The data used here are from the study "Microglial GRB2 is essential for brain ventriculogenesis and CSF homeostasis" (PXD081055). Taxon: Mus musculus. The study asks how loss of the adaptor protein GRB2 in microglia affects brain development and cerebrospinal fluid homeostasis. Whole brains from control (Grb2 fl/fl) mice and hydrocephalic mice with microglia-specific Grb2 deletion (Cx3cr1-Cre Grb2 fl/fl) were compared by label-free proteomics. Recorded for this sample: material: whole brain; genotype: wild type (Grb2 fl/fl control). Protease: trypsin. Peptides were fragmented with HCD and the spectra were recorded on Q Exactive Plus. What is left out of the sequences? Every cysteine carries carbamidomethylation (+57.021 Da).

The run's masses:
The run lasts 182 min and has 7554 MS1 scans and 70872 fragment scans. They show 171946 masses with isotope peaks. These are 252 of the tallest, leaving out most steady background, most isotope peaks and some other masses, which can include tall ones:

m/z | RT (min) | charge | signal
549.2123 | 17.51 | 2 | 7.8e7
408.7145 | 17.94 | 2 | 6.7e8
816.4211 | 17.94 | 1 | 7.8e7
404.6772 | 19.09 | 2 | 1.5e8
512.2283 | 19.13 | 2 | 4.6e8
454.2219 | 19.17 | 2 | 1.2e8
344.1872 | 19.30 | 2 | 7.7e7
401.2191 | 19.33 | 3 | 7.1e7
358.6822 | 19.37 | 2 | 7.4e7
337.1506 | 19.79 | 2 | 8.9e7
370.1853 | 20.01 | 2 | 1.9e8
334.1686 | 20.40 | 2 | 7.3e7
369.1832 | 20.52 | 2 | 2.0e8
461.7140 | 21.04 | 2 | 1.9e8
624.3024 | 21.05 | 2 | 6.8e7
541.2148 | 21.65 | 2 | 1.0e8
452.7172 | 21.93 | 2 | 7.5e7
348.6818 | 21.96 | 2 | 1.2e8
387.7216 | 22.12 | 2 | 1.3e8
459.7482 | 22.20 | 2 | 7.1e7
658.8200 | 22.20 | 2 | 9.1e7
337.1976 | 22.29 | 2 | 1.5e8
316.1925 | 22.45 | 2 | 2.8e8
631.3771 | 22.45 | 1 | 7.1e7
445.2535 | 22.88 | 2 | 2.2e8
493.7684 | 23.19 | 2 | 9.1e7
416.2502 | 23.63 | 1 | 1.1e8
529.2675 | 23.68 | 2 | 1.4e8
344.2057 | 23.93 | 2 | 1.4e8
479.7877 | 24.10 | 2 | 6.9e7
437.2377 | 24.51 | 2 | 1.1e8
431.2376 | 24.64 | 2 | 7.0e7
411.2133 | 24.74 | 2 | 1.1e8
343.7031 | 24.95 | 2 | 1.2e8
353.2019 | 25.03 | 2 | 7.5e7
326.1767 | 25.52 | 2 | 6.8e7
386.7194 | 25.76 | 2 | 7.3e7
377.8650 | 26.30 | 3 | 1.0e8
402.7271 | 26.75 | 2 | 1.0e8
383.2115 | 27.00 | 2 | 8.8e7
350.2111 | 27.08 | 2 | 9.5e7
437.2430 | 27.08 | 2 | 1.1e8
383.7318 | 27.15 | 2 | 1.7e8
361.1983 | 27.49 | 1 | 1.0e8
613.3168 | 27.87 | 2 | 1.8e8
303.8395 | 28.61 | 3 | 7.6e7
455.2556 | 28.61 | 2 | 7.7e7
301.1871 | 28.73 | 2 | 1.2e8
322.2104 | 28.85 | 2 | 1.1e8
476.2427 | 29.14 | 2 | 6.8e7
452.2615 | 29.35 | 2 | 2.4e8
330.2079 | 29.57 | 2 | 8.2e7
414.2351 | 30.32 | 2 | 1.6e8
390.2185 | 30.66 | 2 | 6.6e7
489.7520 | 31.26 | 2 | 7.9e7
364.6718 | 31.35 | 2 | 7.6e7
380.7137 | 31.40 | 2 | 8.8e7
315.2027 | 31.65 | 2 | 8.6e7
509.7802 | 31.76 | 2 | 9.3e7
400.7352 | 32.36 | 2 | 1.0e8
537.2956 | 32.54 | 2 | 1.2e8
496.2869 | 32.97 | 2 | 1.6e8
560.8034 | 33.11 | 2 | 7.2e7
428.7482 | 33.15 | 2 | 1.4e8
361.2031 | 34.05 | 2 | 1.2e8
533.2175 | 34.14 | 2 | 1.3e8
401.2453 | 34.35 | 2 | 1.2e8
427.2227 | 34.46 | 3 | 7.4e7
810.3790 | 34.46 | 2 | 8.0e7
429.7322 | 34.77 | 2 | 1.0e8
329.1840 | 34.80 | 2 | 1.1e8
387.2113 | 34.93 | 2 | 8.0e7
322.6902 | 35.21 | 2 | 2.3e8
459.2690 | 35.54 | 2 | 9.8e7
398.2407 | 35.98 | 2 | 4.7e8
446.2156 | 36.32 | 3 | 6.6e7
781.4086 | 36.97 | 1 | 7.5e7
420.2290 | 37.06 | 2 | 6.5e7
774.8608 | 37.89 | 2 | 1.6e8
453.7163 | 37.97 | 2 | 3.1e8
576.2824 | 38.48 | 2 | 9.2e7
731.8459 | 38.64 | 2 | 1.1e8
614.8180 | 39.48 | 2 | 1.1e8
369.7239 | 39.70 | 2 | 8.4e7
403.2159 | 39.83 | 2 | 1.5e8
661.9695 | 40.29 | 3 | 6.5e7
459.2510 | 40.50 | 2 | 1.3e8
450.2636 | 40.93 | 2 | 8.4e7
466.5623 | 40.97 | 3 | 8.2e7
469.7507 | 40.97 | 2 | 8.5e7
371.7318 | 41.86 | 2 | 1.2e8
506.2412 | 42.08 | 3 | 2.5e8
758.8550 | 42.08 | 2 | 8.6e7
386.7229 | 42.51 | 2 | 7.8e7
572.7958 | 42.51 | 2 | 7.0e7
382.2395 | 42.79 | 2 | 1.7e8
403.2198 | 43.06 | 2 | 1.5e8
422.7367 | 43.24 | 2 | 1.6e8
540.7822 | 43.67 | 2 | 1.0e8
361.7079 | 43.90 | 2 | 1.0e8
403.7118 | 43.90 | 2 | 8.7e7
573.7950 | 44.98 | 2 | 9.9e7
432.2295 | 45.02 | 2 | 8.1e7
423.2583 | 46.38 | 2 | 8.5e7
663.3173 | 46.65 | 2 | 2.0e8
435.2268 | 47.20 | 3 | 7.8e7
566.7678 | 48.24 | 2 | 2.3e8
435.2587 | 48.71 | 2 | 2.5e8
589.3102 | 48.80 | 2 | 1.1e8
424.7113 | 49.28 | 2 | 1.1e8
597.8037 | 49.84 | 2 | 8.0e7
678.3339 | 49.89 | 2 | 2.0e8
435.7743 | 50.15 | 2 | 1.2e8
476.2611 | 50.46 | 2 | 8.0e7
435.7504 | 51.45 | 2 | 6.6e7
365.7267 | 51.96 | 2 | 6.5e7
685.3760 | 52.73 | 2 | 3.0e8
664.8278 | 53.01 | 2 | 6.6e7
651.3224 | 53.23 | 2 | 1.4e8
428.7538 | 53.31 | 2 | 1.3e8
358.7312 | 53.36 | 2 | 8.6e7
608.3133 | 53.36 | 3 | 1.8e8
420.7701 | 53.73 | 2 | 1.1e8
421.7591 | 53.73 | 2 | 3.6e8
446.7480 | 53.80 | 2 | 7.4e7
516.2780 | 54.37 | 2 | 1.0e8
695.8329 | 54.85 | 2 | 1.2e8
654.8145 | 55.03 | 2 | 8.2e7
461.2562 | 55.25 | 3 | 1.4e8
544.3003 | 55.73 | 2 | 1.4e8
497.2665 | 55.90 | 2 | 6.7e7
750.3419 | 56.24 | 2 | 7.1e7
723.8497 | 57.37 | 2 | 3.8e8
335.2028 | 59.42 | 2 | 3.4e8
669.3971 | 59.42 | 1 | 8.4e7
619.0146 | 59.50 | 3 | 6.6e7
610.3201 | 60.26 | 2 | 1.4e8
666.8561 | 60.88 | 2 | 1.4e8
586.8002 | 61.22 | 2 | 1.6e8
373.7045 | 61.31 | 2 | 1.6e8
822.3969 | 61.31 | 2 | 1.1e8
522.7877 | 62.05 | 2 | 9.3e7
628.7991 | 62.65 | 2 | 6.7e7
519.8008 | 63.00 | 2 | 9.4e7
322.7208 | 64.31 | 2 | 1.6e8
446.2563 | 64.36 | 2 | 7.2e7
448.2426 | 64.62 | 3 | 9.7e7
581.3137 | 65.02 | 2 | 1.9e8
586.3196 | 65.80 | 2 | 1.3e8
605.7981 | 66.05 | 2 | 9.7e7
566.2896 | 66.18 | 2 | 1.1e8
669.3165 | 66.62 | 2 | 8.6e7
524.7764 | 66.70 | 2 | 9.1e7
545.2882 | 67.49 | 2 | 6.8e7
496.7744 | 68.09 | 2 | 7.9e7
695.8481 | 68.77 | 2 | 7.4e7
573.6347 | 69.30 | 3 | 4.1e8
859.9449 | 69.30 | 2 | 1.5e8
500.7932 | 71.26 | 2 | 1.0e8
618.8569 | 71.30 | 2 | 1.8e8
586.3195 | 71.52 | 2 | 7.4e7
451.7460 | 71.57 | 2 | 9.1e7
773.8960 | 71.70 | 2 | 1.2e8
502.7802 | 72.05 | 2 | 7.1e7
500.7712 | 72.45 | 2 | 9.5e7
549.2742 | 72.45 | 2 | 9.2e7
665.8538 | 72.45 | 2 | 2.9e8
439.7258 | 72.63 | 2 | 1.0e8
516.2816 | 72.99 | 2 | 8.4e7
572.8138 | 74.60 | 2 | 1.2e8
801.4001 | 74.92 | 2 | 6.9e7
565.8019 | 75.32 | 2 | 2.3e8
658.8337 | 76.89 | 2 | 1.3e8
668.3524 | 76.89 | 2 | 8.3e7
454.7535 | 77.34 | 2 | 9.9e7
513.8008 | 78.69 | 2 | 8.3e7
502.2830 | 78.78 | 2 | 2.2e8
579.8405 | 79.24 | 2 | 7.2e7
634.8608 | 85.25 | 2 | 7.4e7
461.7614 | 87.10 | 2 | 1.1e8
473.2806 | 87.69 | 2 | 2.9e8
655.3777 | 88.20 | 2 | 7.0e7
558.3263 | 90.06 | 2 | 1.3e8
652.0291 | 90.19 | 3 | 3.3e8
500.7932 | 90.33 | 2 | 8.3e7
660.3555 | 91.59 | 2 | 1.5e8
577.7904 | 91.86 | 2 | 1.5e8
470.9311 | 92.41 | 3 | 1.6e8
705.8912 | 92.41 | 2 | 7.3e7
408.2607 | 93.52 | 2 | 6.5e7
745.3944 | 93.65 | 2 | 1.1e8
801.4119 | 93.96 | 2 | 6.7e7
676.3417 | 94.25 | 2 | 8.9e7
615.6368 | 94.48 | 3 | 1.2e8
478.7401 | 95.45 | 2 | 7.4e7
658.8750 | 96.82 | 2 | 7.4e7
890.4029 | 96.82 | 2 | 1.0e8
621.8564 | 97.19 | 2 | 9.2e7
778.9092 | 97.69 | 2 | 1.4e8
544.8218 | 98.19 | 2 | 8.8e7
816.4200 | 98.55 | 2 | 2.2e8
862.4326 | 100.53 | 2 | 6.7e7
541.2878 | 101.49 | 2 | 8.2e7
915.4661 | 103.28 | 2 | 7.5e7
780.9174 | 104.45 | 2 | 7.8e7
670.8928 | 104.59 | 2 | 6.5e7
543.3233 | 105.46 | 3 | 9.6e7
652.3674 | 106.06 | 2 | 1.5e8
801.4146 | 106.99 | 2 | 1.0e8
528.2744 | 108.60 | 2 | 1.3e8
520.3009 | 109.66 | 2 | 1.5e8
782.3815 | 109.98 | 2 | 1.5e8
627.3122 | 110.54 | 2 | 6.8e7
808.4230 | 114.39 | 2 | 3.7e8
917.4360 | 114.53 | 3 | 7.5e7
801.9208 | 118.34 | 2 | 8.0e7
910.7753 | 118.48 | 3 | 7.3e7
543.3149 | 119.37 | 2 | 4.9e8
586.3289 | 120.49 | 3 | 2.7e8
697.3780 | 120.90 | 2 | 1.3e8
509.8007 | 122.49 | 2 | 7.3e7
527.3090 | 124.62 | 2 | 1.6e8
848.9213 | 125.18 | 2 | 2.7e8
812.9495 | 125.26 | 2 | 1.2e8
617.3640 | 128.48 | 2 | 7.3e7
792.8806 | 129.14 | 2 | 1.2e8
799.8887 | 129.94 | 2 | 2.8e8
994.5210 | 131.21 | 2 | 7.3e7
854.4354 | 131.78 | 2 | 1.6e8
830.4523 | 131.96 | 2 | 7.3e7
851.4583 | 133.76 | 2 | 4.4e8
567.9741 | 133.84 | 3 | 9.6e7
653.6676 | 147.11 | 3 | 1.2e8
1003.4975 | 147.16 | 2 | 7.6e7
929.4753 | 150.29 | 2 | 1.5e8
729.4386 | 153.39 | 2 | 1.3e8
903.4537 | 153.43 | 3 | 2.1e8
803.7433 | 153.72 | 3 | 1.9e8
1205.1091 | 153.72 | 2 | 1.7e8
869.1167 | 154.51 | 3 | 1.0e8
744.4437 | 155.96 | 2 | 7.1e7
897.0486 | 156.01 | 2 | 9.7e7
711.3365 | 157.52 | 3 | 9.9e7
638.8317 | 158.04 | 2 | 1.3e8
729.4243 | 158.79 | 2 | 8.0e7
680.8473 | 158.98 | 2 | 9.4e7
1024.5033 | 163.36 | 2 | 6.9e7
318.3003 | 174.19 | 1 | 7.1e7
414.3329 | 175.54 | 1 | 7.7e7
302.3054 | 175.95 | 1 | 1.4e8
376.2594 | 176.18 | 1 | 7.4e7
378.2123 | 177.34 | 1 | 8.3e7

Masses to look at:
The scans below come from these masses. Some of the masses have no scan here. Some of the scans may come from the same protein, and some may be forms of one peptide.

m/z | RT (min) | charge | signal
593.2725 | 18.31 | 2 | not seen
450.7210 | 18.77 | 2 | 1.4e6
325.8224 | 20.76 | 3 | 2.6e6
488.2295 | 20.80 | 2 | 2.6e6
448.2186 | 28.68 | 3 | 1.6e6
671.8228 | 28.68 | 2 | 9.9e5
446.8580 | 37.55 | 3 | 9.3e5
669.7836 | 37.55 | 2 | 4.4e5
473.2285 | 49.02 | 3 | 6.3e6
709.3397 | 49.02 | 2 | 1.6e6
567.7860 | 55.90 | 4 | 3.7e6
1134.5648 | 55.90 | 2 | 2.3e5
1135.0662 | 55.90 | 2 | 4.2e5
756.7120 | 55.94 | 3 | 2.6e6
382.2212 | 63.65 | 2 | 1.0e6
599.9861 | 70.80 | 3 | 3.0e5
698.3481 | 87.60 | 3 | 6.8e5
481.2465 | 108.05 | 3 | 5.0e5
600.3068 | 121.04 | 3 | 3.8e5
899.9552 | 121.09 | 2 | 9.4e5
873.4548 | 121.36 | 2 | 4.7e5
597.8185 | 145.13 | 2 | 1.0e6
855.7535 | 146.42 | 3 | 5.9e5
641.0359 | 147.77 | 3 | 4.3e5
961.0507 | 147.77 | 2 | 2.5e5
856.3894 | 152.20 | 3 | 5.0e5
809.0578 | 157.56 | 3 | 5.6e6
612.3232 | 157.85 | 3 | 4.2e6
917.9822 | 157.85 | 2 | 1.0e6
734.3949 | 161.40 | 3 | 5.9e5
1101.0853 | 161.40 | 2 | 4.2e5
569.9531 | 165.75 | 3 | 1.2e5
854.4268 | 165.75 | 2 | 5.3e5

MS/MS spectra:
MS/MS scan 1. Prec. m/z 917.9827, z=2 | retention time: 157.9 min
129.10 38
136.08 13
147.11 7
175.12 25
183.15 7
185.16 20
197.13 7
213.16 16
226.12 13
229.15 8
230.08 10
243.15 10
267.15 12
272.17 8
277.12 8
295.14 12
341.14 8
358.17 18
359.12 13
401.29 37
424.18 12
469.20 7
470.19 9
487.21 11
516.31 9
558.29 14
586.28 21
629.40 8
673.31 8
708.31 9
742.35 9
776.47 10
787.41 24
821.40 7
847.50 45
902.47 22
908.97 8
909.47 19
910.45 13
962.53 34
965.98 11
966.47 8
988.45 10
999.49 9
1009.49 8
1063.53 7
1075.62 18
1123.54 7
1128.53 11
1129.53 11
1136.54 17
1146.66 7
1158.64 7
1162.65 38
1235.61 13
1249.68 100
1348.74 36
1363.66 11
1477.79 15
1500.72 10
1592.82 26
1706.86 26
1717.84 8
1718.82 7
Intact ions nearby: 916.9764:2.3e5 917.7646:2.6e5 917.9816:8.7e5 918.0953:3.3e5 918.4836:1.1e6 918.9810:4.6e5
Plausible peptides:
* KNDEVSSLDAFLDLIR, firm, 99%
Ions assigned: 175.12 -> y1; 226.12 -> b2-NH3; 230.08 -> internal ND; 243.15 -> b2; 341.14 -> b3-NH3; 358.17 -> b3; 359.12 -> internal NDE; 401.29 -> y3; 469.20 -> b4-H2O; 470.19 -> b4-NH3; 487.21 -> b4; 516.31 -> y4; 558.29 -> a5; 586.28 -> b5; 629.40 -> y5; 673.31 -> b6; 776.47 -> y6; 847.50 -> y7; 908.97 -> prec-H2O²⁺; 909.47 -> prec-NH3²⁺; 962.53 -> y8; 988.45 -> b9; 1075.62 -> y9; 1162.65 -> y10; 1249.68 -> y11; 1348.74 -> y12; 1477.79 -> y13; 1592.82 -> y14; 1706.86 -> y15

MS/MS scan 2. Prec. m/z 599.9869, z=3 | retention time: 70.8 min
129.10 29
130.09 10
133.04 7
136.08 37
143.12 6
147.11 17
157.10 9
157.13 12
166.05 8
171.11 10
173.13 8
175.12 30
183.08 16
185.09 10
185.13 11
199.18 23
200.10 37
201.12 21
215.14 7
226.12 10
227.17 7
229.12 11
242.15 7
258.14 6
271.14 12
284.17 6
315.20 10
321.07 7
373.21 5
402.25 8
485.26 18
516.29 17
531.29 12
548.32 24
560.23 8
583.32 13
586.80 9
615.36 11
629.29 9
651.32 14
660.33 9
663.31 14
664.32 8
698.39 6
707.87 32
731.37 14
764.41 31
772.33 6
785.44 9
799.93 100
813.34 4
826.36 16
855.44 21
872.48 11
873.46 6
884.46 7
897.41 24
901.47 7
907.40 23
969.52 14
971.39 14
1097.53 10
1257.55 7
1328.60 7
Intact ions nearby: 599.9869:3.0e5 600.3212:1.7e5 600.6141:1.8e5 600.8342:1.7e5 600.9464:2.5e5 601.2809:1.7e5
Plausible peptides:
* AQALLERDGLAEEVQR, firm, 99%
Ions assigned: 175.12 -> y1; 183.08 -> b2-NH3; 200.10 -> b2; 242.15 -> internal GLA; 271.14 -> b3; 402.25 -> y3; 531.29 -> y4; 586.80 -> y10²⁺; 651.32 -> y11²⁺; 660.33 -> y5; 707.87 -> y12²⁺; 731.37 -> y6; 764.41 -> y13²⁺; 799.93 -> y14²⁺; 855.44 -> y15-NH3²⁺; 901.47 -> y8

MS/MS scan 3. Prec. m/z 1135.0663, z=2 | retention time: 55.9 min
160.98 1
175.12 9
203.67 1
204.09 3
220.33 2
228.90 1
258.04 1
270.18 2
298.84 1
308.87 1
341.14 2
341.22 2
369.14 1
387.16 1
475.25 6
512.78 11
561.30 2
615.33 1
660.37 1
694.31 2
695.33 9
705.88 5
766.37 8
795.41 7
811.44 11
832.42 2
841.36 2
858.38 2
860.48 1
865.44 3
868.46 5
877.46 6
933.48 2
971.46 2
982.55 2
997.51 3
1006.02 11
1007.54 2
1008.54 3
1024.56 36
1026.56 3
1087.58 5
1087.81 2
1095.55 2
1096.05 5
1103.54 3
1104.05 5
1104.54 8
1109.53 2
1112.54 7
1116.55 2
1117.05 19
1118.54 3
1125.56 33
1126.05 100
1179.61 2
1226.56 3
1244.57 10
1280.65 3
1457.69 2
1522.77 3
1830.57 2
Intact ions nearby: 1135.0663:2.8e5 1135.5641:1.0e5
Plausible peptides:
* QEGAETLELSADGRPVTTHTR via the M+1 peak, good, 90%
Ions assigned: 175.12 -> y1; 369.14 -> b4-NH3; 561.30 -> y10-H2O²⁺; 615.33 -> y5; 705.88 -> y13²⁺; 811.44 -> y7; 841.36 -> b8-NH3; 858.38 -> b8; 868.46 -> y16-H2O²⁺; 877.46 -> y16²⁺; 933.48 -> y17-NH3²⁺; 971.46 -> b9; 997.51 -> y19-NH3²⁺; 1006.02 -> y19²⁺; 1007.54 -> y9-NH3; 1008.54 -> y9-NH3 M+1; 1024.56 -> y9; 1125.56 -> prec-H2O²⁺; 1126.05 -> prec-NH3²⁺; 1226.56 -> b12-H2O; 1244.57 -> b12; 1280.65 -> y12-NH3; 1457.69 -> b14; 1522.77 -> y14-NH3

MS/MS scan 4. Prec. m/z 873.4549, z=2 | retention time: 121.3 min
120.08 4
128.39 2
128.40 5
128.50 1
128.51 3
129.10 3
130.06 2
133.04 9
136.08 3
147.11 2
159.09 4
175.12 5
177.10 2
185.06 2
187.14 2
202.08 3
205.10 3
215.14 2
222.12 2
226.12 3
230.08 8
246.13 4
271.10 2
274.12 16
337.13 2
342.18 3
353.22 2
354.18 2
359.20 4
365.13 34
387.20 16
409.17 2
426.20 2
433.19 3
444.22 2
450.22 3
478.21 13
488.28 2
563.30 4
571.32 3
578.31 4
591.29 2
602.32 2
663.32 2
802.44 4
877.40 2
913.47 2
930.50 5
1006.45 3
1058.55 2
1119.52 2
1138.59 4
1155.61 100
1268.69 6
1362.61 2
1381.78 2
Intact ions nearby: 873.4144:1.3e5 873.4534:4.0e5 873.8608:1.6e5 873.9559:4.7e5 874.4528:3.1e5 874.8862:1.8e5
Plausible peptides:
* GFCLIPQQSINEAIR, firm, 99%
Ions assigned: 120.08 -> F immonium; 133.04 -> C(cam) immonium; 175.12 -> y1; 177.10 -> a2; 205.10 -> b2; 226.12 -> internal PQ; 246.13 -> internal CL-CO; 274.12 -> internal CL; 337.13 -> a3; 354.18 -> internal PQQ; 365.13 -> b3; 387.20 -> internal CLI; 450.22 -> a4; 478.21 -> b4; 488.28 -> y4; 563.30 -> a5; 578.31 -> y10²⁺; 591.29 -> b5; 602.32 -> y5; 802.44 -> y7; 913.47 -> y8-NH3; 930.50 -> y8; 1058.55 -> y9; 1138.59 -> y10-NH3; 1155.61 -> y10; 1268.69 -> y11; 1381.78 -> y12

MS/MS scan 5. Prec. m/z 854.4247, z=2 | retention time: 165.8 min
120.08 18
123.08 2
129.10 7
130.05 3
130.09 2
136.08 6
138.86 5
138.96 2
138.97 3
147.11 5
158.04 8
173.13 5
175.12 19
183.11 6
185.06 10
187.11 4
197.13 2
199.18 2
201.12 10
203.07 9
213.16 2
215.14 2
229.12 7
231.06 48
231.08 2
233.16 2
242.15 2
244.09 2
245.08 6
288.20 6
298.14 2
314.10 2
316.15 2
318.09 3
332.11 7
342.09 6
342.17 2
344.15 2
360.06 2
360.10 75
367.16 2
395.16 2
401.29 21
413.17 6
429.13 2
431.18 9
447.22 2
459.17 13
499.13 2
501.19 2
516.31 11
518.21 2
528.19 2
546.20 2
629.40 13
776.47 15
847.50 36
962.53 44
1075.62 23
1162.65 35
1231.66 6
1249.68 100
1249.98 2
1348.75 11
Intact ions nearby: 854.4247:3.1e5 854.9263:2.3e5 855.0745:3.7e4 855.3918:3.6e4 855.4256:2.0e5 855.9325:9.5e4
Compared with scan 1, the neutral mass is about 127.12 Da lighter. Recurring here: that scan's y5, y6, y7, y8, y9, y10, y11 and y12. Moved by the same mass: scan 1's b3 to 231.06 (b2 here), b4 to 360.10 (b3 here), b5 to 459.17 (b4 here), b6 to 546.20 (b5 here).
Plausible peptides:
* N[Deamidated]DEVSSLDAFLDLIR, firm, 98%
Ions assigned: 120.08 -> F immonium; 173.13 -> internal SL-CO; 175.12 -> y1; 183.11 -> internal SL-H2O; 187.11 -> internal VS; 201.12 -> internal SL; 203.07 -> a2; 229.12 -> internal EV; 231.06 -> b2; 245.08 -> internal DE; 288.20 -> y2; 298.14 -> internal EVS-H2O; 316.15 -> internal EVS; 332.11 -> a3; 342.09 -> b3-H2O; 344.15 -> internal DEV; 360.10 -> b3; 401.29 -> y3; 431.18 -> a4; 447.22 -> internal LDAF; 459.17 -> b4; 516.31 -> y4; 518.21 -> a5; 528.19 -> b5-H2O; 546.20 -> b5; 629.40 -> y5; 776.47 -> y6; 847.50 -> y7; 962.53 -> y8; 1075.62 -> y9; 1162.65 -> y10; 1231.66 -> y11-H2O; 1249.68 -> y11; 1348.75 -> y12

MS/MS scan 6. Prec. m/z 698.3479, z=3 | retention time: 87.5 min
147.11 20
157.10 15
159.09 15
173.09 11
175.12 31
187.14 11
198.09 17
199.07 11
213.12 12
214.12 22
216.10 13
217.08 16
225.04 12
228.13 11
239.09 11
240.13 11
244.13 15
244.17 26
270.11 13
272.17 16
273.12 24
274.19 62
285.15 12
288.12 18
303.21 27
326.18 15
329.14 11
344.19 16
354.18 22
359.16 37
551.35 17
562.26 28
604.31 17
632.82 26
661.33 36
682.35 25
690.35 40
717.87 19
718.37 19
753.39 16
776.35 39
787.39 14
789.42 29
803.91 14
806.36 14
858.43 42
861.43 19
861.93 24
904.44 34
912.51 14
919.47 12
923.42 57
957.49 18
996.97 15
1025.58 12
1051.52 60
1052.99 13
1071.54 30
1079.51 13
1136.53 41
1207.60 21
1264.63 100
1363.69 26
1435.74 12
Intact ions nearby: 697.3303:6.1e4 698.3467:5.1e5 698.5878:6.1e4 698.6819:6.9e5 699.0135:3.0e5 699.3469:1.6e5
Plausible peptides:
* TNYTLHVIEMKHDGIRK + a calcium ion in place of two protons (+37.947 Da) (site open), speculative, 25%
Ions assigned: 147.11 -> y1; 198.09 -> b2-H2O; 199.07 -> b2-NH3; 216.10 -> b2; 303.21 -> y2; 632.82 -> y10²⁺; 682.35 -> y11²⁺; 1071.54 -> b9; 1264.63 -> y10; 1363.69 -> y11

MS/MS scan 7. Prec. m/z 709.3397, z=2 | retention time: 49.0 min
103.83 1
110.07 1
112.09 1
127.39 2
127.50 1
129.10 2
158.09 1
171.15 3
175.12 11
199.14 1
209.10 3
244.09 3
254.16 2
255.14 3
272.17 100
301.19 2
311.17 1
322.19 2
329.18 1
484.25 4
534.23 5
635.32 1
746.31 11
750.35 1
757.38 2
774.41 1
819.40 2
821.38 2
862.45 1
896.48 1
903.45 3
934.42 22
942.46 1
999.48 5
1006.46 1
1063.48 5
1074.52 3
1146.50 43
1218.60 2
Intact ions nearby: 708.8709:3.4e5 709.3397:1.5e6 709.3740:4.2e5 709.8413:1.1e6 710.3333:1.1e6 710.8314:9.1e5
Plausible peptides:
* LTADFRDDPDPR, good, 90%
Ions assigned: 112.09 -> R-NH3 immonium; 158.09 -> y1-NH3; 175.12 -> y1; 254.16 -> y2-H2O; 255.14 -> y2-NH3; 272.17 -> y2; 484.25 -> y4; 534.23 -> internal DFRD; 819.40 -> b7; 934.42 -> b8; 1146.50 -> b10
Probable second peptide in the scan: ADGLGGQADLM[Oxidation]AER [z=2] - 244.09 -> b3; 635.32 -> y5; 750.35 -> y6; 821.38 -> y7; 1006.46 -> y9; 1063.48 -> y10

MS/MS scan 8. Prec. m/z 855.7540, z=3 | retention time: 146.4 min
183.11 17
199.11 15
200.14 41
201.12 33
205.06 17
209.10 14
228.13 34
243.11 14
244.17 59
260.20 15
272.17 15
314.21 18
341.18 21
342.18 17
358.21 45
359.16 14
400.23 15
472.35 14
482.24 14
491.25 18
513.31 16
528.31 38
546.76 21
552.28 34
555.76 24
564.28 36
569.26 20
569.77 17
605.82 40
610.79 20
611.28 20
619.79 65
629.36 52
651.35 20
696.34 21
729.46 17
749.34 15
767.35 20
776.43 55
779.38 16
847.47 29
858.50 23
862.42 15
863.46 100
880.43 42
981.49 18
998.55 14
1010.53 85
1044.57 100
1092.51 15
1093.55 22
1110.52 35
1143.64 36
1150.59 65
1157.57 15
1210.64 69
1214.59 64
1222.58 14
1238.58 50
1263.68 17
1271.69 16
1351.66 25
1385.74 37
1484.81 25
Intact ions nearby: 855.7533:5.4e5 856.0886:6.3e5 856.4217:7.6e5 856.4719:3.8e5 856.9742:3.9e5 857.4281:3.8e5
Plausible peptides:
* TPGTWSHITEQIGM[Oxidation]FSFTGLNPK, firm, 99%
Ions assigned: 199.11 -> b2; 205.06 -> internal GM[Oxidation]; 228.13 -> a3; 244.17 -> y2; 341.18 -> y3-NH3; 358.21 -> y3; 359.16 -> internal TEQ; 482.24 -> b9-H2O²⁺; 491.25 -> b9²⁺; 528.31 -> y5; 546.76 -> b10-H2O²⁺; 555.76 -> b10²⁺; 610.79 -> b11-H2O²⁺; 611.28 -> b11-NH3²⁺; 619.79 -> b11²⁺; 629.36 -> y6; 696.34 -> b13-NH3²⁺; 749.34 -> b7-H2O; 767.35 -> b7; 776.43 -> y7; 862.42 -> b8-H2O; 863.46 -> y8; 880.43 -> b8; 981.49 -> b9; 1010.53 -> y9; 1092.51 -> b10-H2O; 1110.52 -> b10; 1150.59 -> y11-CH4SO; 1157.57 -> y10; 1214.59 -> y11; 1238.58 -> b11; 1263.68 -> y12-CH4SO; 1351.66 -> b12

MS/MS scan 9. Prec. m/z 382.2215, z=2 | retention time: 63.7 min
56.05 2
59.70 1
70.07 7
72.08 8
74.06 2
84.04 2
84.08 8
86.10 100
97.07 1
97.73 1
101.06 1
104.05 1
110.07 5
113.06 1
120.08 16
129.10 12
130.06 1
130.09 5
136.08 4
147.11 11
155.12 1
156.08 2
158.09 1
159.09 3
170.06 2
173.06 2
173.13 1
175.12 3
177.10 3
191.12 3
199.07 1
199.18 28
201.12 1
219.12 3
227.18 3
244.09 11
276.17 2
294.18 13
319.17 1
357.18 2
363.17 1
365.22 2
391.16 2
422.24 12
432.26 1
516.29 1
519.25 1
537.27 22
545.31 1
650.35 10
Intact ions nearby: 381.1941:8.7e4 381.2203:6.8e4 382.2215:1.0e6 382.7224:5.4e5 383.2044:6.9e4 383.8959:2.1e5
Plausible peptides:
* LLDGAFK, firm, 99%
Ions assigned: 84.08 -> K-NH3 immonium; 86.10 -> L/I immonium; 120.08 -> F immonium; 129.10 -> y1-H2O; 130.09 -> y1-NH3; 147.11 -> y1; 173.06 -> internal DG; 199.18 -> a2; 227.18 -> b2; 244.09 -> internal DGA; 276.17 -> y2-H2O; 294.18 -> y2; 357.18 -> internal LDGA; 365.22 -> y3; 391.16 -> internal DGAF; 422.24 -> y4; 519.25 -> y5-H2O; 537.27 -> y5; 650.35 -> y6

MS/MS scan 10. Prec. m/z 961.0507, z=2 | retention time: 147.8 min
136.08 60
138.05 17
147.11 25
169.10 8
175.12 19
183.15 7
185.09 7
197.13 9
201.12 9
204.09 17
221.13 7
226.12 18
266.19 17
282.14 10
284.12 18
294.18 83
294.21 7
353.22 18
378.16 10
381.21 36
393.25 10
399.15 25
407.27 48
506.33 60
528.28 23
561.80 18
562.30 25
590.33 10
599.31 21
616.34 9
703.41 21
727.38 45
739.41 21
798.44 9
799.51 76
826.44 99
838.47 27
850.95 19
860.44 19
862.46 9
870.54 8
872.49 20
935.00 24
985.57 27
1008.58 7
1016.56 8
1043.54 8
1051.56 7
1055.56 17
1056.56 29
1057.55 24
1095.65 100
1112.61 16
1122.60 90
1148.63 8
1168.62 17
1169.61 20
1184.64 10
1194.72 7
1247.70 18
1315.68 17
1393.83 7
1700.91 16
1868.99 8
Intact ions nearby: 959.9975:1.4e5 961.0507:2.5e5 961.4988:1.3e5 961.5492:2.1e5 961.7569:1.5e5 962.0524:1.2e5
Plausible peptides:
* PPSVFAQVPQAPPVLVFK, firm, 98%
Ions assigned: 147.11 -> y1; 169.10 -> internal AP; 185.09 -> internal PS; 197.13 -> internal VP; 226.12 -> internal PQ; 282.14 -> b3; 294.18 -> y2; 353.22 -> a4; 381.21 -> b4; 393.25 -> y3; 407.27 -> internal PPVL; 506.33 -> y4; 528.28 -> b5; 590.33 -> internal PQAPPV; 599.31 -> b6; 727.38 -> b7; 799.51 -> y7; 826.44 -> b8; 870.54 -> y8; 1051.56 -> b10; 1095.65 -> y10; 1122.60 -> b11; 1194.72 -> y11; 1393.83 -> y13

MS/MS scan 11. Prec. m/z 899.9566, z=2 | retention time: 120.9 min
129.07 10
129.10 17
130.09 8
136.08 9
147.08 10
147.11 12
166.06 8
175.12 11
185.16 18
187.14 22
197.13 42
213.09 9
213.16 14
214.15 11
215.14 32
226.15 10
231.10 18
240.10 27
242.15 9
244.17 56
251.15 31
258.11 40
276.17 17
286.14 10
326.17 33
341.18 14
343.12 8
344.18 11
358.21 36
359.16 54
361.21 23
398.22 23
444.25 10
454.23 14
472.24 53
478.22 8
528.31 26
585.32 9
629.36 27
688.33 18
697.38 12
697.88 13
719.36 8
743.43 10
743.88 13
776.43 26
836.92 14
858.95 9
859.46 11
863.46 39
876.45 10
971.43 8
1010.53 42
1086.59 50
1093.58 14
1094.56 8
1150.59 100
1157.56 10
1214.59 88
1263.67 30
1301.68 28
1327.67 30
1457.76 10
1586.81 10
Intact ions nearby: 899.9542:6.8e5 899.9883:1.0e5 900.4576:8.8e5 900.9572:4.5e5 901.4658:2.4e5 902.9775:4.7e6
Against scan 8, this peptide measures about 766.34 Da lighter. Recurring here: that scan's y3, y5, y6, y7, y8, y9, y10 and y11. Shifted by that mass: that scan's b9 to 215.14 (b2 here), b10 to 344.18 (b3 here), b11 to 472.24 (b4 here), b12 to 585.32 (b5 here).
Plausible peptides:
* ITEQIGM[Oxidation]FSFTGLNPK, firm, 99%
Ions assigned: 129.10 -> y1-H2O; 130.09 -> y1-NH3; 147.11 -> y1; 187.14 -> a2; 197.13 -> b2-H2O; 213.09 -> internal TE-H2O; 214.15 -> internal QI-CO; 215.14 -> b2; 226.15 -> y2-H2O; 231.10 -> internal TE; 240.10 -> internal EQ-H2O; 242.15 -> internal QI; 244.17 -> y2; 258.11 -> internal EQ; 326.17 -> b3-H2O; 341.18 -> y3-NH3; 344.18 -> b3; 358.21 -> y3; 359.16 -> internal TEQ; 444.25 -> a4; 454.23 -> b4-H2O; 472.24 -> b4; 528.31 -> y5; 585.32 -> b5; 629.36 -> y6; 719.36 -> y13-H2O²⁺; 776.43 -> y7; 863.46 -> y8; 1010.53 -> y9; 1150.59 -> y11-CH4SO; 1157.56 -> y10; 1214.59 -> y11; 1263.67 -> y12-CH4SO; 1327.67 -> y12

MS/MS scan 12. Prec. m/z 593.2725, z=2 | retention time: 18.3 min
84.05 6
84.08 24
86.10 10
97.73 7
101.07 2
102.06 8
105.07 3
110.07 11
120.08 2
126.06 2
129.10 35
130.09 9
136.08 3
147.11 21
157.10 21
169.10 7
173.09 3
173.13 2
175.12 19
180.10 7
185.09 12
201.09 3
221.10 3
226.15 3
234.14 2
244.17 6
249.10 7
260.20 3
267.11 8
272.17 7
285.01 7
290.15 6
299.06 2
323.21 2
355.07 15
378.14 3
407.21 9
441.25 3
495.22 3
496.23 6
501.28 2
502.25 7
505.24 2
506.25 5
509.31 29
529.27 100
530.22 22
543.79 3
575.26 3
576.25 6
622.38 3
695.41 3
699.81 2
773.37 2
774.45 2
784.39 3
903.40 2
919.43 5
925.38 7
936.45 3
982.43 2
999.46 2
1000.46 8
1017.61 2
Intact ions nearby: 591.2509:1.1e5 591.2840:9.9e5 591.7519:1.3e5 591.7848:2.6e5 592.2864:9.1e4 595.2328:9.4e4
Plausible peptides:
* EHEQADSEIK, good, 90%
Ions assigned: 84.05 -> E-H2O immonium; 84.08 -> K-NH3 immonium; 86.10 -> L/I immonium; 101.07 -> Q immonium; 102.06 -> a1; 110.07 -> H immonium; 129.10 -> y1-H2O; 130.09 -> y1-NH3; 147.11 -> y1; 249.10 -> b2-H2O; 260.20 -> y2; 267.11 -> b2; 378.14 -> b3-H2O; 773.37 -> y7-NH3; 919.43 -> y8

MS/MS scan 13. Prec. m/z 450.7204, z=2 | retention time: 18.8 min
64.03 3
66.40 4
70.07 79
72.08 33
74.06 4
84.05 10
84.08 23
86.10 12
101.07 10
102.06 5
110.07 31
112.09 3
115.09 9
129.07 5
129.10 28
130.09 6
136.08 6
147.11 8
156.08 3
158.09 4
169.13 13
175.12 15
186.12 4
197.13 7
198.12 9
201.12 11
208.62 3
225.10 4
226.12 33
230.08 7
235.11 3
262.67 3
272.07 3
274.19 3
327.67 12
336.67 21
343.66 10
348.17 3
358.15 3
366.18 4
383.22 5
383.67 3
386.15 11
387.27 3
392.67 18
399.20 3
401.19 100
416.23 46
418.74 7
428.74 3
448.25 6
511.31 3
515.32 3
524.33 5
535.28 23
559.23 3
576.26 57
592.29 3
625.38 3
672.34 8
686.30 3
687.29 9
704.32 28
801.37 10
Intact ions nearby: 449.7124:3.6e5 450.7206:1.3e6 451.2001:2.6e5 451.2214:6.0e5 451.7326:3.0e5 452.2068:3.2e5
Plausible peptides:
* VPQCPSGR, firm, 99%
Ions assigned: 70.07 -> P immonium; 72.08 -> V immonium; 84.05 -> Q-NH3 immonium; 101.07 -> Q immonium; 112.09 -> R-NH3 immonium; 158.09 -> y1-NH3; 169.13 -> a2; 175.12 -> y1; 197.13 -> b2; 198.12 -> internal PQ-CO; 208.62 -> y4²⁺; 226.12 -> internal PQ; 343.66 -> y6-H2O²⁺; 386.15 -> internal PQC; 392.67 -> y7-NH3²⁺; 399.20 -> y4-NH3; 401.19 -> y7²⁺; 416.23 -> y4; 559.23 -> y5-NH3; 576.26 -> y5; 686.30 -> y6-H2O; 687.29 -> y6-NH3; 704.32 -> y6; 801.37 -> y7

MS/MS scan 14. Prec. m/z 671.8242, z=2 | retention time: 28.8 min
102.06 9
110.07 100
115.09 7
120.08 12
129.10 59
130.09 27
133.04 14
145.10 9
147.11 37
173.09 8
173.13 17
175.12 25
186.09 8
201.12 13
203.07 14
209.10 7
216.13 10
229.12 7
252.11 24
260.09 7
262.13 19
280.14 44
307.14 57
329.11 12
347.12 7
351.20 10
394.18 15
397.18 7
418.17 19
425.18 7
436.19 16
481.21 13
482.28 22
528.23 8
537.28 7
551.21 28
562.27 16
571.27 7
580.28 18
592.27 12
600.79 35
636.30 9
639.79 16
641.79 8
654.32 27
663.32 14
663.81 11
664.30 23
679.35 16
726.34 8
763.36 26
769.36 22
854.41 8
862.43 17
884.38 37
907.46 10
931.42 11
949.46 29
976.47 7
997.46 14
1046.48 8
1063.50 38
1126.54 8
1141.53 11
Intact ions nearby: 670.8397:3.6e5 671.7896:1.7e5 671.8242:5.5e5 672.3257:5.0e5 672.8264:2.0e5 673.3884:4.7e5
Plausible peptides:
* AAHNSVVIDECK, firm, 99%
Ions assigned: 102.06 -> E immonium; 110.07 -> H immonium; 115.09 -> a2; 129.10 -> y1-H2O; 130.09 -> y1-NH3; 133.04 -> C(cam) immonium; 147.11 -> y1; 201.12 -> internal ID-CO; 209.10 -> internal AH; 229.12 -> internal ID; 252.11 -> internal HN; 262.13 -> b3-H2O; 280.14 -> b3; 307.14 -> y2; 394.18 -> b4; 418.17 -> y3-H2O; 436.19 -> y3; 481.21 -> b5; 551.21 -> y4; 562.27 -> b6-H2O; 580.28 -> b6; 592.27 -> y10-NH3²⁺; 600.79 -> y10²⁺; 636.30 -> y11²⁺; 663.32 -> prec-NH3²⁺; 664.30 -> y5; 679.35 -> b7; 763.36 -> y6; 862.43 -> y7; 907.46 -> b9; 949.46 -> y8; 1046.48 -> y9-NH3; 1063.50 -> y9

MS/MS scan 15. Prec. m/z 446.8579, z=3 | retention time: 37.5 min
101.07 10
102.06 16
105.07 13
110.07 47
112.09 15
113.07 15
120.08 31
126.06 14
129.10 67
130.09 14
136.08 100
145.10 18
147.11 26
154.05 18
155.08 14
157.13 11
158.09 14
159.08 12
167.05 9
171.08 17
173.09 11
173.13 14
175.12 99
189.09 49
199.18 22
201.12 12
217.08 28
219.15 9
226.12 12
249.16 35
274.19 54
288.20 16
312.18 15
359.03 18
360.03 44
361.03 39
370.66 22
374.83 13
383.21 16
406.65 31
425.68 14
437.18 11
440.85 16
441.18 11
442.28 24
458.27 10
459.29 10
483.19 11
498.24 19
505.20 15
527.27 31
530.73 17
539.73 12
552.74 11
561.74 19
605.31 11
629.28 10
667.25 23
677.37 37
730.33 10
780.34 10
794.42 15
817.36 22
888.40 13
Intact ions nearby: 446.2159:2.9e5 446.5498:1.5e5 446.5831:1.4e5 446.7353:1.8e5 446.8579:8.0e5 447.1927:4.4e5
Plausible peptides:
* SELDTIDSQHR and a calcium ion in place of two protons (+37.947 Da), position not fixed by the fragments, good, 90%
Ions assigned: 101.07 -> Q immonium; 102.06 -> E immonium; 110.07 -> H immonium; 112.09 -> R-NH3 immonium; 158.09 -> y1-NH3; 175.12 -> y1; 189.09 -> a2; 217.08 -> b2; 312.18 -> y2; 374.83 -> y9³⁺; 440.85 -> prec-H2O³⁺; 441.18 -> prec-NH3³⁺; 505.20 -> y8²⁺; 527.27 -> y4; 552.74 -> y9-H2O²⁺; 561.74 -> y9²⁺

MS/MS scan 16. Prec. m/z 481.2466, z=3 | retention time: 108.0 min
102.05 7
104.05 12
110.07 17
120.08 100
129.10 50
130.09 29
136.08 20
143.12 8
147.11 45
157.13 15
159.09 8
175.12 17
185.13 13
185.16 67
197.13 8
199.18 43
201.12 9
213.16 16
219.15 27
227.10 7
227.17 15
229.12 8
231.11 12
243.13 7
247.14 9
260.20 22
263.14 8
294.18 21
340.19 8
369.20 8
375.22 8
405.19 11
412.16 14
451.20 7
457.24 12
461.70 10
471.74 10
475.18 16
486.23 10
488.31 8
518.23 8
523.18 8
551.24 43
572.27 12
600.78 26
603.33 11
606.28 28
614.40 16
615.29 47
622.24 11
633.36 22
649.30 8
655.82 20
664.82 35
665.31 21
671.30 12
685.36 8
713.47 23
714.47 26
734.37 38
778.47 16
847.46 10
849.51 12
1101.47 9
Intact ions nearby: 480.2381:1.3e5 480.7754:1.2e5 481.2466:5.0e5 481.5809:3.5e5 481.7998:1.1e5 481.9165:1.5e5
Plausible peptides:
* IVAATLSDPELFK and a calcium ion in place of two protons (+37.947 Da), position not fixed by the fragments, tentative, 40%
Ions assigned: 120.08 -> F immonium; 129.10 -> y1-H2O; 130.09 -> y1-NH3; 147.11 -> y1; 185.16 -> a2; 213.16 -> b2; 294.18 -> y2; 606.28 -> y11-H2O²⁺; 615.29 -> y11²⁺; 655.82 -> y12-H2O²⁺; 664.82 -> y12²⁺; 671.30 -> y5

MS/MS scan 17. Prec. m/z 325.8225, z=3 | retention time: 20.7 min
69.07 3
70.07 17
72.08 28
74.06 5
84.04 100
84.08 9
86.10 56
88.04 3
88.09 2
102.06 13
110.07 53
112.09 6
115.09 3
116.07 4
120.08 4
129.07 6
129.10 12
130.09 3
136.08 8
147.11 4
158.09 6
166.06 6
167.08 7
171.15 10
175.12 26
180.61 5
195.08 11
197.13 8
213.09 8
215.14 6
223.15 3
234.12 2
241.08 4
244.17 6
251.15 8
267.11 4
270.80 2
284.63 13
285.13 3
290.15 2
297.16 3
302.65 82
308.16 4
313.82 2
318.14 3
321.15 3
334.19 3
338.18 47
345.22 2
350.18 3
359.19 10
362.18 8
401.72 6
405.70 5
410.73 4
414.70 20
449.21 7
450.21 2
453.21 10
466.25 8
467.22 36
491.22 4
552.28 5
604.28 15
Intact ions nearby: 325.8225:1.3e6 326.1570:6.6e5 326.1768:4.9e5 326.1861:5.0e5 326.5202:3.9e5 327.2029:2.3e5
Plausible peptides:
* EEIHEYR, firm, 99%
Ions assigned: 84.04 -> E-H2O immonium; 86.10 -> L/I immonium; 102.06 -> a1; 110.07 -> H immonium; 112.09 -> R-NH3 immonium; 136.08 -> Y immonium; 158.09 -> y1-NH3; 175.12 -> y1; 223.15 -> internal IH-CO; 241.08 -> b2-H2O; 251.15 -> internal IH; 267.11 -> internal HE; 302.65 -> y4²⁺; 321.15 -> y2-NH3; 338.18 -> y2; 350.18 -> y5-H2O²⁺; 359.19 -> y5²⁺; 414.70 -> y6-H2O²⁺; 449.21 -> y3-H2O; 467.22 -> y3; 491.22 -> b4-H2O; 604.28 -> y4

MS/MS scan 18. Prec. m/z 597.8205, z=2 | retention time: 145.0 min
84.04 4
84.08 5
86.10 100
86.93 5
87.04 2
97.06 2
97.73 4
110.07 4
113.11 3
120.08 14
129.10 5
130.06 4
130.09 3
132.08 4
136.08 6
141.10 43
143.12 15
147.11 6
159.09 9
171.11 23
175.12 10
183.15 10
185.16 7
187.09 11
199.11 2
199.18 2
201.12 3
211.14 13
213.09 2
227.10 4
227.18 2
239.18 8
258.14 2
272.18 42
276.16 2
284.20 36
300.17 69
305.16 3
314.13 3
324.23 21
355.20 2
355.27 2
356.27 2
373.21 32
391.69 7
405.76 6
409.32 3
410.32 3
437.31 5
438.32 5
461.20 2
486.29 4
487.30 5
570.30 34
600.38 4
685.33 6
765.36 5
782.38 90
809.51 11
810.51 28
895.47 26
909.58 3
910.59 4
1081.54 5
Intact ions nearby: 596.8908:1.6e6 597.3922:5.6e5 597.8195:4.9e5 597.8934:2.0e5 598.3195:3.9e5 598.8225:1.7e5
Plausible peptides:
* IWIPDTFFR, good, 85%
* LWIPDTFFR, speculative, 10%
The sequence fits with Ile and with Leu.
Ions assigned for the first candidate: 86.10 -> L/I immonium; 120.08 -> F immonium; 159.09 -> W immonium; 175.12 -> y1; 183.15 -> internal IP-CO; 211.14 -> internal IP; 213.09 -> internal PD; 272.18 -> a2; 300.17 -> b2; 305.16 -> y2-NH3; 314.13 -> internal PDT; 391.69 -> y6²⁺; 461.20 -> internal PDTF; 570.30 -> y4; 685.33 -> y5; 765.36 -> y6-NH3; 782.38 -> y6; 895.47 -> y7; 1081.54 -> y8
Probable second peptide in the scan: GLLVPILLPEK [z=2] - 147.11 -> y1; 171.11 -> b2; 276.16 -> y2; 284.20 -> b3; 373.21 -> y3; 486.29 -> y4; 809.51 -> y7

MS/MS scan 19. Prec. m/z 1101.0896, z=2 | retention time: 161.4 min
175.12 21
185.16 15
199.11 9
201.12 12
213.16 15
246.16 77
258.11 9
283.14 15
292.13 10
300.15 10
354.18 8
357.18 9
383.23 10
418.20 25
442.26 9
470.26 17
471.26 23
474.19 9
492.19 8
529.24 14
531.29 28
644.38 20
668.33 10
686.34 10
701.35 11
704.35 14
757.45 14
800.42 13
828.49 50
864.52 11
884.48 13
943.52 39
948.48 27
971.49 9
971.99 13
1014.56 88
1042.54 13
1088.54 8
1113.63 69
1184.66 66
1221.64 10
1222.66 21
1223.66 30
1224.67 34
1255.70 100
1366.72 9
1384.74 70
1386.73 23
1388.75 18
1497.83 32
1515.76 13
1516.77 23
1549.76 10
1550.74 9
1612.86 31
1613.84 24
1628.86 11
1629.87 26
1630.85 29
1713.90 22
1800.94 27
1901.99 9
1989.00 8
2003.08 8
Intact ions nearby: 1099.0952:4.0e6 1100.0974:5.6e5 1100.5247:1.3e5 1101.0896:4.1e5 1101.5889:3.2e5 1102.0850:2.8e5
Plausible peptides:
* VLSTSTDLEAAVADALLLGDAR, firm, 99%
Ions assigned: 175.12 -> y1; 185.16 -> a2; 201.12 -> internal LS; 213.16 -> b2; 246.16 -> y2; 258.11 -> internal ADA; 300.15 -> internal DAL; 357.18 -> internal AVAD; 383.23 -> b4-H2O; 418.20 -> y4; 470.26 -> b5-H2O; 531.29 -> y5; 644.38 -> y6; 686.34 -> b7-H2O; 704.35 -> b7; 757.45 -> y7; 828.49 -> y8; 943.52 -> y9; 1014.56 -> y10; 1042.54 -> y21-H2O²⁺; 1088.54 -> b11; 1113.63 -> y11; 1184.66 -> y12; 1255.70 -> y13; 1384.74 -> y14; 1497.83 -> y15; 1612.86 -> y16; 1713.90 -> y17; 1800.94 -> y18; 1901.99 -> y19; 1989.00 -> y20

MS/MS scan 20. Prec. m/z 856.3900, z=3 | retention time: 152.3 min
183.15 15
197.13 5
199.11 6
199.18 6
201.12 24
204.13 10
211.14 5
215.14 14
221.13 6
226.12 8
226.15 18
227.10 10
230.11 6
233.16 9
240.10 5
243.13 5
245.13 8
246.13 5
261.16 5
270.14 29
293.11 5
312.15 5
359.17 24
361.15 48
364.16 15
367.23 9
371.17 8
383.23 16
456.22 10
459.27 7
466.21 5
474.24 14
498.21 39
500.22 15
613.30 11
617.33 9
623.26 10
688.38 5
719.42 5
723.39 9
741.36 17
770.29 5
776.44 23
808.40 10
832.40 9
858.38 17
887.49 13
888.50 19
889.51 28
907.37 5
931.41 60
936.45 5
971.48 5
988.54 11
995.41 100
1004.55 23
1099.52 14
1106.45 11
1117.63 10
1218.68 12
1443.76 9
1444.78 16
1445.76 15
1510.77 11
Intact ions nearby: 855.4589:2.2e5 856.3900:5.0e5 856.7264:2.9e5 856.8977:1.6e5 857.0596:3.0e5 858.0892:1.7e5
Plausible peptides:
* SLCIPFNPLCELQPGAM[Oxidation]CVCGK, good, 90%
Ions assigned: 201.12 -> b2; 204.13 -> y2; 226.12 -> internal PGA; 359.17 -> internal PFN; 361.15 -> b3; 364.16 -> y3; 371.17 -> internal CIP; 456.22 -> b4-H2O; 466.21 -> y9-CH4SO²⁺; 474.24 -> b4; 498.21 -> y9²⁺; 500.22 -> internal PLCE; 613.30 -> internal PLCEL; 623.26 -> y5; 741.36 -> internal PLCELQ; 770.29 -> y6; 832.40 -> b7; 931.41 -> y9-CH4SO; 995.41 -> y9; 1106.45 -> y10-NH3

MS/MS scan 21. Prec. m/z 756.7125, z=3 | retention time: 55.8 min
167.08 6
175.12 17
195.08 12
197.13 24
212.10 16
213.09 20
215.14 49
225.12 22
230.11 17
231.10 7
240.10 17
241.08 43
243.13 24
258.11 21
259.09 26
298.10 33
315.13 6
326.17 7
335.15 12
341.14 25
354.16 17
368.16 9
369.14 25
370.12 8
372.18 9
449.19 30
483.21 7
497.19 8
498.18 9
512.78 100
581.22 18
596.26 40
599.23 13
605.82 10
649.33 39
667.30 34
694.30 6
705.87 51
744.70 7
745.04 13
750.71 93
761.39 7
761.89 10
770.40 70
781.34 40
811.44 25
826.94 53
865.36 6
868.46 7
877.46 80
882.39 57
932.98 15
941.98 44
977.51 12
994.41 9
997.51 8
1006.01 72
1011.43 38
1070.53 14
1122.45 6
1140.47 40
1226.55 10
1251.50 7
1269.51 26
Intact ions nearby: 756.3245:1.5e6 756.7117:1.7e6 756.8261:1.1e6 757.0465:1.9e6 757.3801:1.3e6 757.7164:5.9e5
Plausible peptides:
* QEGAETLELSADGRPVTTHTR, firm, 99%
Ions assigned: 175.12 -> y1; 197.13 -> internal PV; 213.09 -> internal ET-H2O; 215.14 -> internal TL; 230.11 -> a2; 231.10 -> internal ET; 240.10 -> b2-H2O; 241.08 -> b2-NH3; 258.11 -> b2; 298.10 -> b3-NH3; 315.13 -> b3; 368.16 -> b4-H2O; 369.14 -> b4-NH3; 497.19 -> b5-H2O; 498.18 -> b5-NH3; 512.78 -> y9²⁺; 599.23 -> b6-NH3; 605.82 -> y11²⁺; 649.33 -> y12²⁺; 705.87 -> y13²⁺; 750.71 -> prec-H2O³⁺; 761.39 -> y14-H2O²⁺; 761.89 -> y14-NH3²⁺; 770.40 -> y14²⁺; 811.44 -> y7; 826.94 -> y15²⁺; 868.46 -> y16-H2O²⁺; 877.46 -> y16²⁺; 932.98 -> y17-H2O²⁺; 941.98 -> y17²⁺; 977.51 -> y18²⁺; 1006.01 -> y19²⁺; 1070.53 -> y20²⁺; 1226.55 -> b12-H2O
Probable second peptide in the scan: ELEEETNAFNCR [z=2] - 243.13 -> b2; 335.15 -> y2; 372.18 -> b3; 449.19 -> y3; 596.26 -> y4; 667.30 -> y5; 781.34 -> y6; 882.39 -> y7; 1011.43 -> y8; 1140.47 -> y9; 1269.51 -> y10

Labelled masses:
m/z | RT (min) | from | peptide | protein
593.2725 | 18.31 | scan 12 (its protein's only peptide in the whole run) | EHEQADSEIK | Trip11 (rests on one peptide)
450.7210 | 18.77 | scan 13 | VPQCPSGR | Adrm1
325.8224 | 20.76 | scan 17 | EEIHEYR | Ina
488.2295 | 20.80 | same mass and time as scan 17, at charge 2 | EEIHEYR | Ina
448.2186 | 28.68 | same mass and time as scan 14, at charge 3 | AAHNSVVIDECK | Slc1a2
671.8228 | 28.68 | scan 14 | AAHNSVVIDECK | Slc1a2
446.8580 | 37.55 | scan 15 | SELDTIDSQHR, carrying a calcium ion in place of two protons (+37.947 Da) at an undetermined site | Slc1a2
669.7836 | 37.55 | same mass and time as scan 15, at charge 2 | SELDTIDSQHR with a calcium ion in place of two protons (+37.947 Da) (unlocalised) | Slc1a2
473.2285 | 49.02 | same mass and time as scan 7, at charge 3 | LTADFRDDPDPR | Got1
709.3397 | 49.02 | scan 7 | LTADFRDDPDPR | Got1
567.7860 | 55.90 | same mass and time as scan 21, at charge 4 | QEGAETLELSADGRPVTTHTR | Slc17a7
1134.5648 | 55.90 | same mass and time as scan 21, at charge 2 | QEGAETLELSADGRPVTTHTR | Slc17a7
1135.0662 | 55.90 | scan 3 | QEGAETLELSADGRPVTTHTR via the M+1 peak | Slc17a7
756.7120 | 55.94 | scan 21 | QEGAETLELSADGRPVTTHTR | Slc17a7
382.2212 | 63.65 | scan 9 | LLDGAFK | Clasp1
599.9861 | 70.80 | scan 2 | AQALLERDGLAEEVQR | Ina
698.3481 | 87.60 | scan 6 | TNYTLHVIEMKHDGIRK and a calcium ion in place of two protons (+37.947 Da), position not fixed by the fragments (only a guess) | Gria1, if the peptide is right
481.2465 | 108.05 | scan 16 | IVAATLSDPELFK and a calcium ion in place of two protons (+37.947 Da), position not fixed by the fragments (only a guess) | Got1, if the peptide is right
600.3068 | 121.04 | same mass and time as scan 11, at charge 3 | ITEQIGM[Oxidation]FSFTGLNPK | Got1
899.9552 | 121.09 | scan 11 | ITEQIGM[Oxidation]FSFTGLNPK | Got1
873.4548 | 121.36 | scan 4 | GFCLIPQQSINEAIR | Gria1
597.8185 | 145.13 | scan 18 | IWIPDTFFR | Gabrg2 (or a close relative)
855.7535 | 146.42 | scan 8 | TPGTWSHITEQIGM[Oxidation]FSFTGLNPK | Got1
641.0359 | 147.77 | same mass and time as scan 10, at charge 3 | PPSVFAQVPQAPPVLVFK | Got1
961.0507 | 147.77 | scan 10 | PPSVFAQVPQAPPVLVFK | Got1
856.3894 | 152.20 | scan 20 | SLCIPFNPLCELQPGAM[Oxidation]CVCGK | Eprs1
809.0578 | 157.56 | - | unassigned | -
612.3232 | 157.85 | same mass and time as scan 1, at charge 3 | KNDEVSSLDAFLDLIR | Slc1a2
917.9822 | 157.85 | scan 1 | KNDEVSSLDAFLDLIR | Slc1a2
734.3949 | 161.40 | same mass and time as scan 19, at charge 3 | VLSTSTDLEAAVADALLLGDAR | a variant or close relative of Clasp1
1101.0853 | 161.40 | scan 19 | VLSTSTDLEAAVADALLLGDAR | a variant or close relative of Clasp1
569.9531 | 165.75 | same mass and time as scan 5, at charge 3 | N[Deamidated]DEVSSLDAFLDLIR | Slc1a2
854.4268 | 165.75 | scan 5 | N[Deamidated]DEVSSLDAFLDLIR | Slc1a2

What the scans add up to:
- Scans 1, 5, 14 and 15: 4 peptides of Excitatory amino acid transporter 2 (Slc1a2, P43006). These scans cover residues 158-173, 498-508 and 538-549 of its 572 residues.
- Scans 2 and 17: 2 peptides of Alpha-internexin (Ina, P46660). These scans cover residues 162-177 and 310-316 of its 501 residues.
- Scans 7, 8, 10 and 11: 4 peptides of Aspartate aminotransferase, cytoplasmic (Got1, P05201). These scans cover residues 3-32 and 347-369 of its 413 residues. Scan 16 may belong here too.
- Scans 9 and 19: 2 peptides of CLIP-associating protein 1 (Clasp1, Q80TV8) or of its close relatives.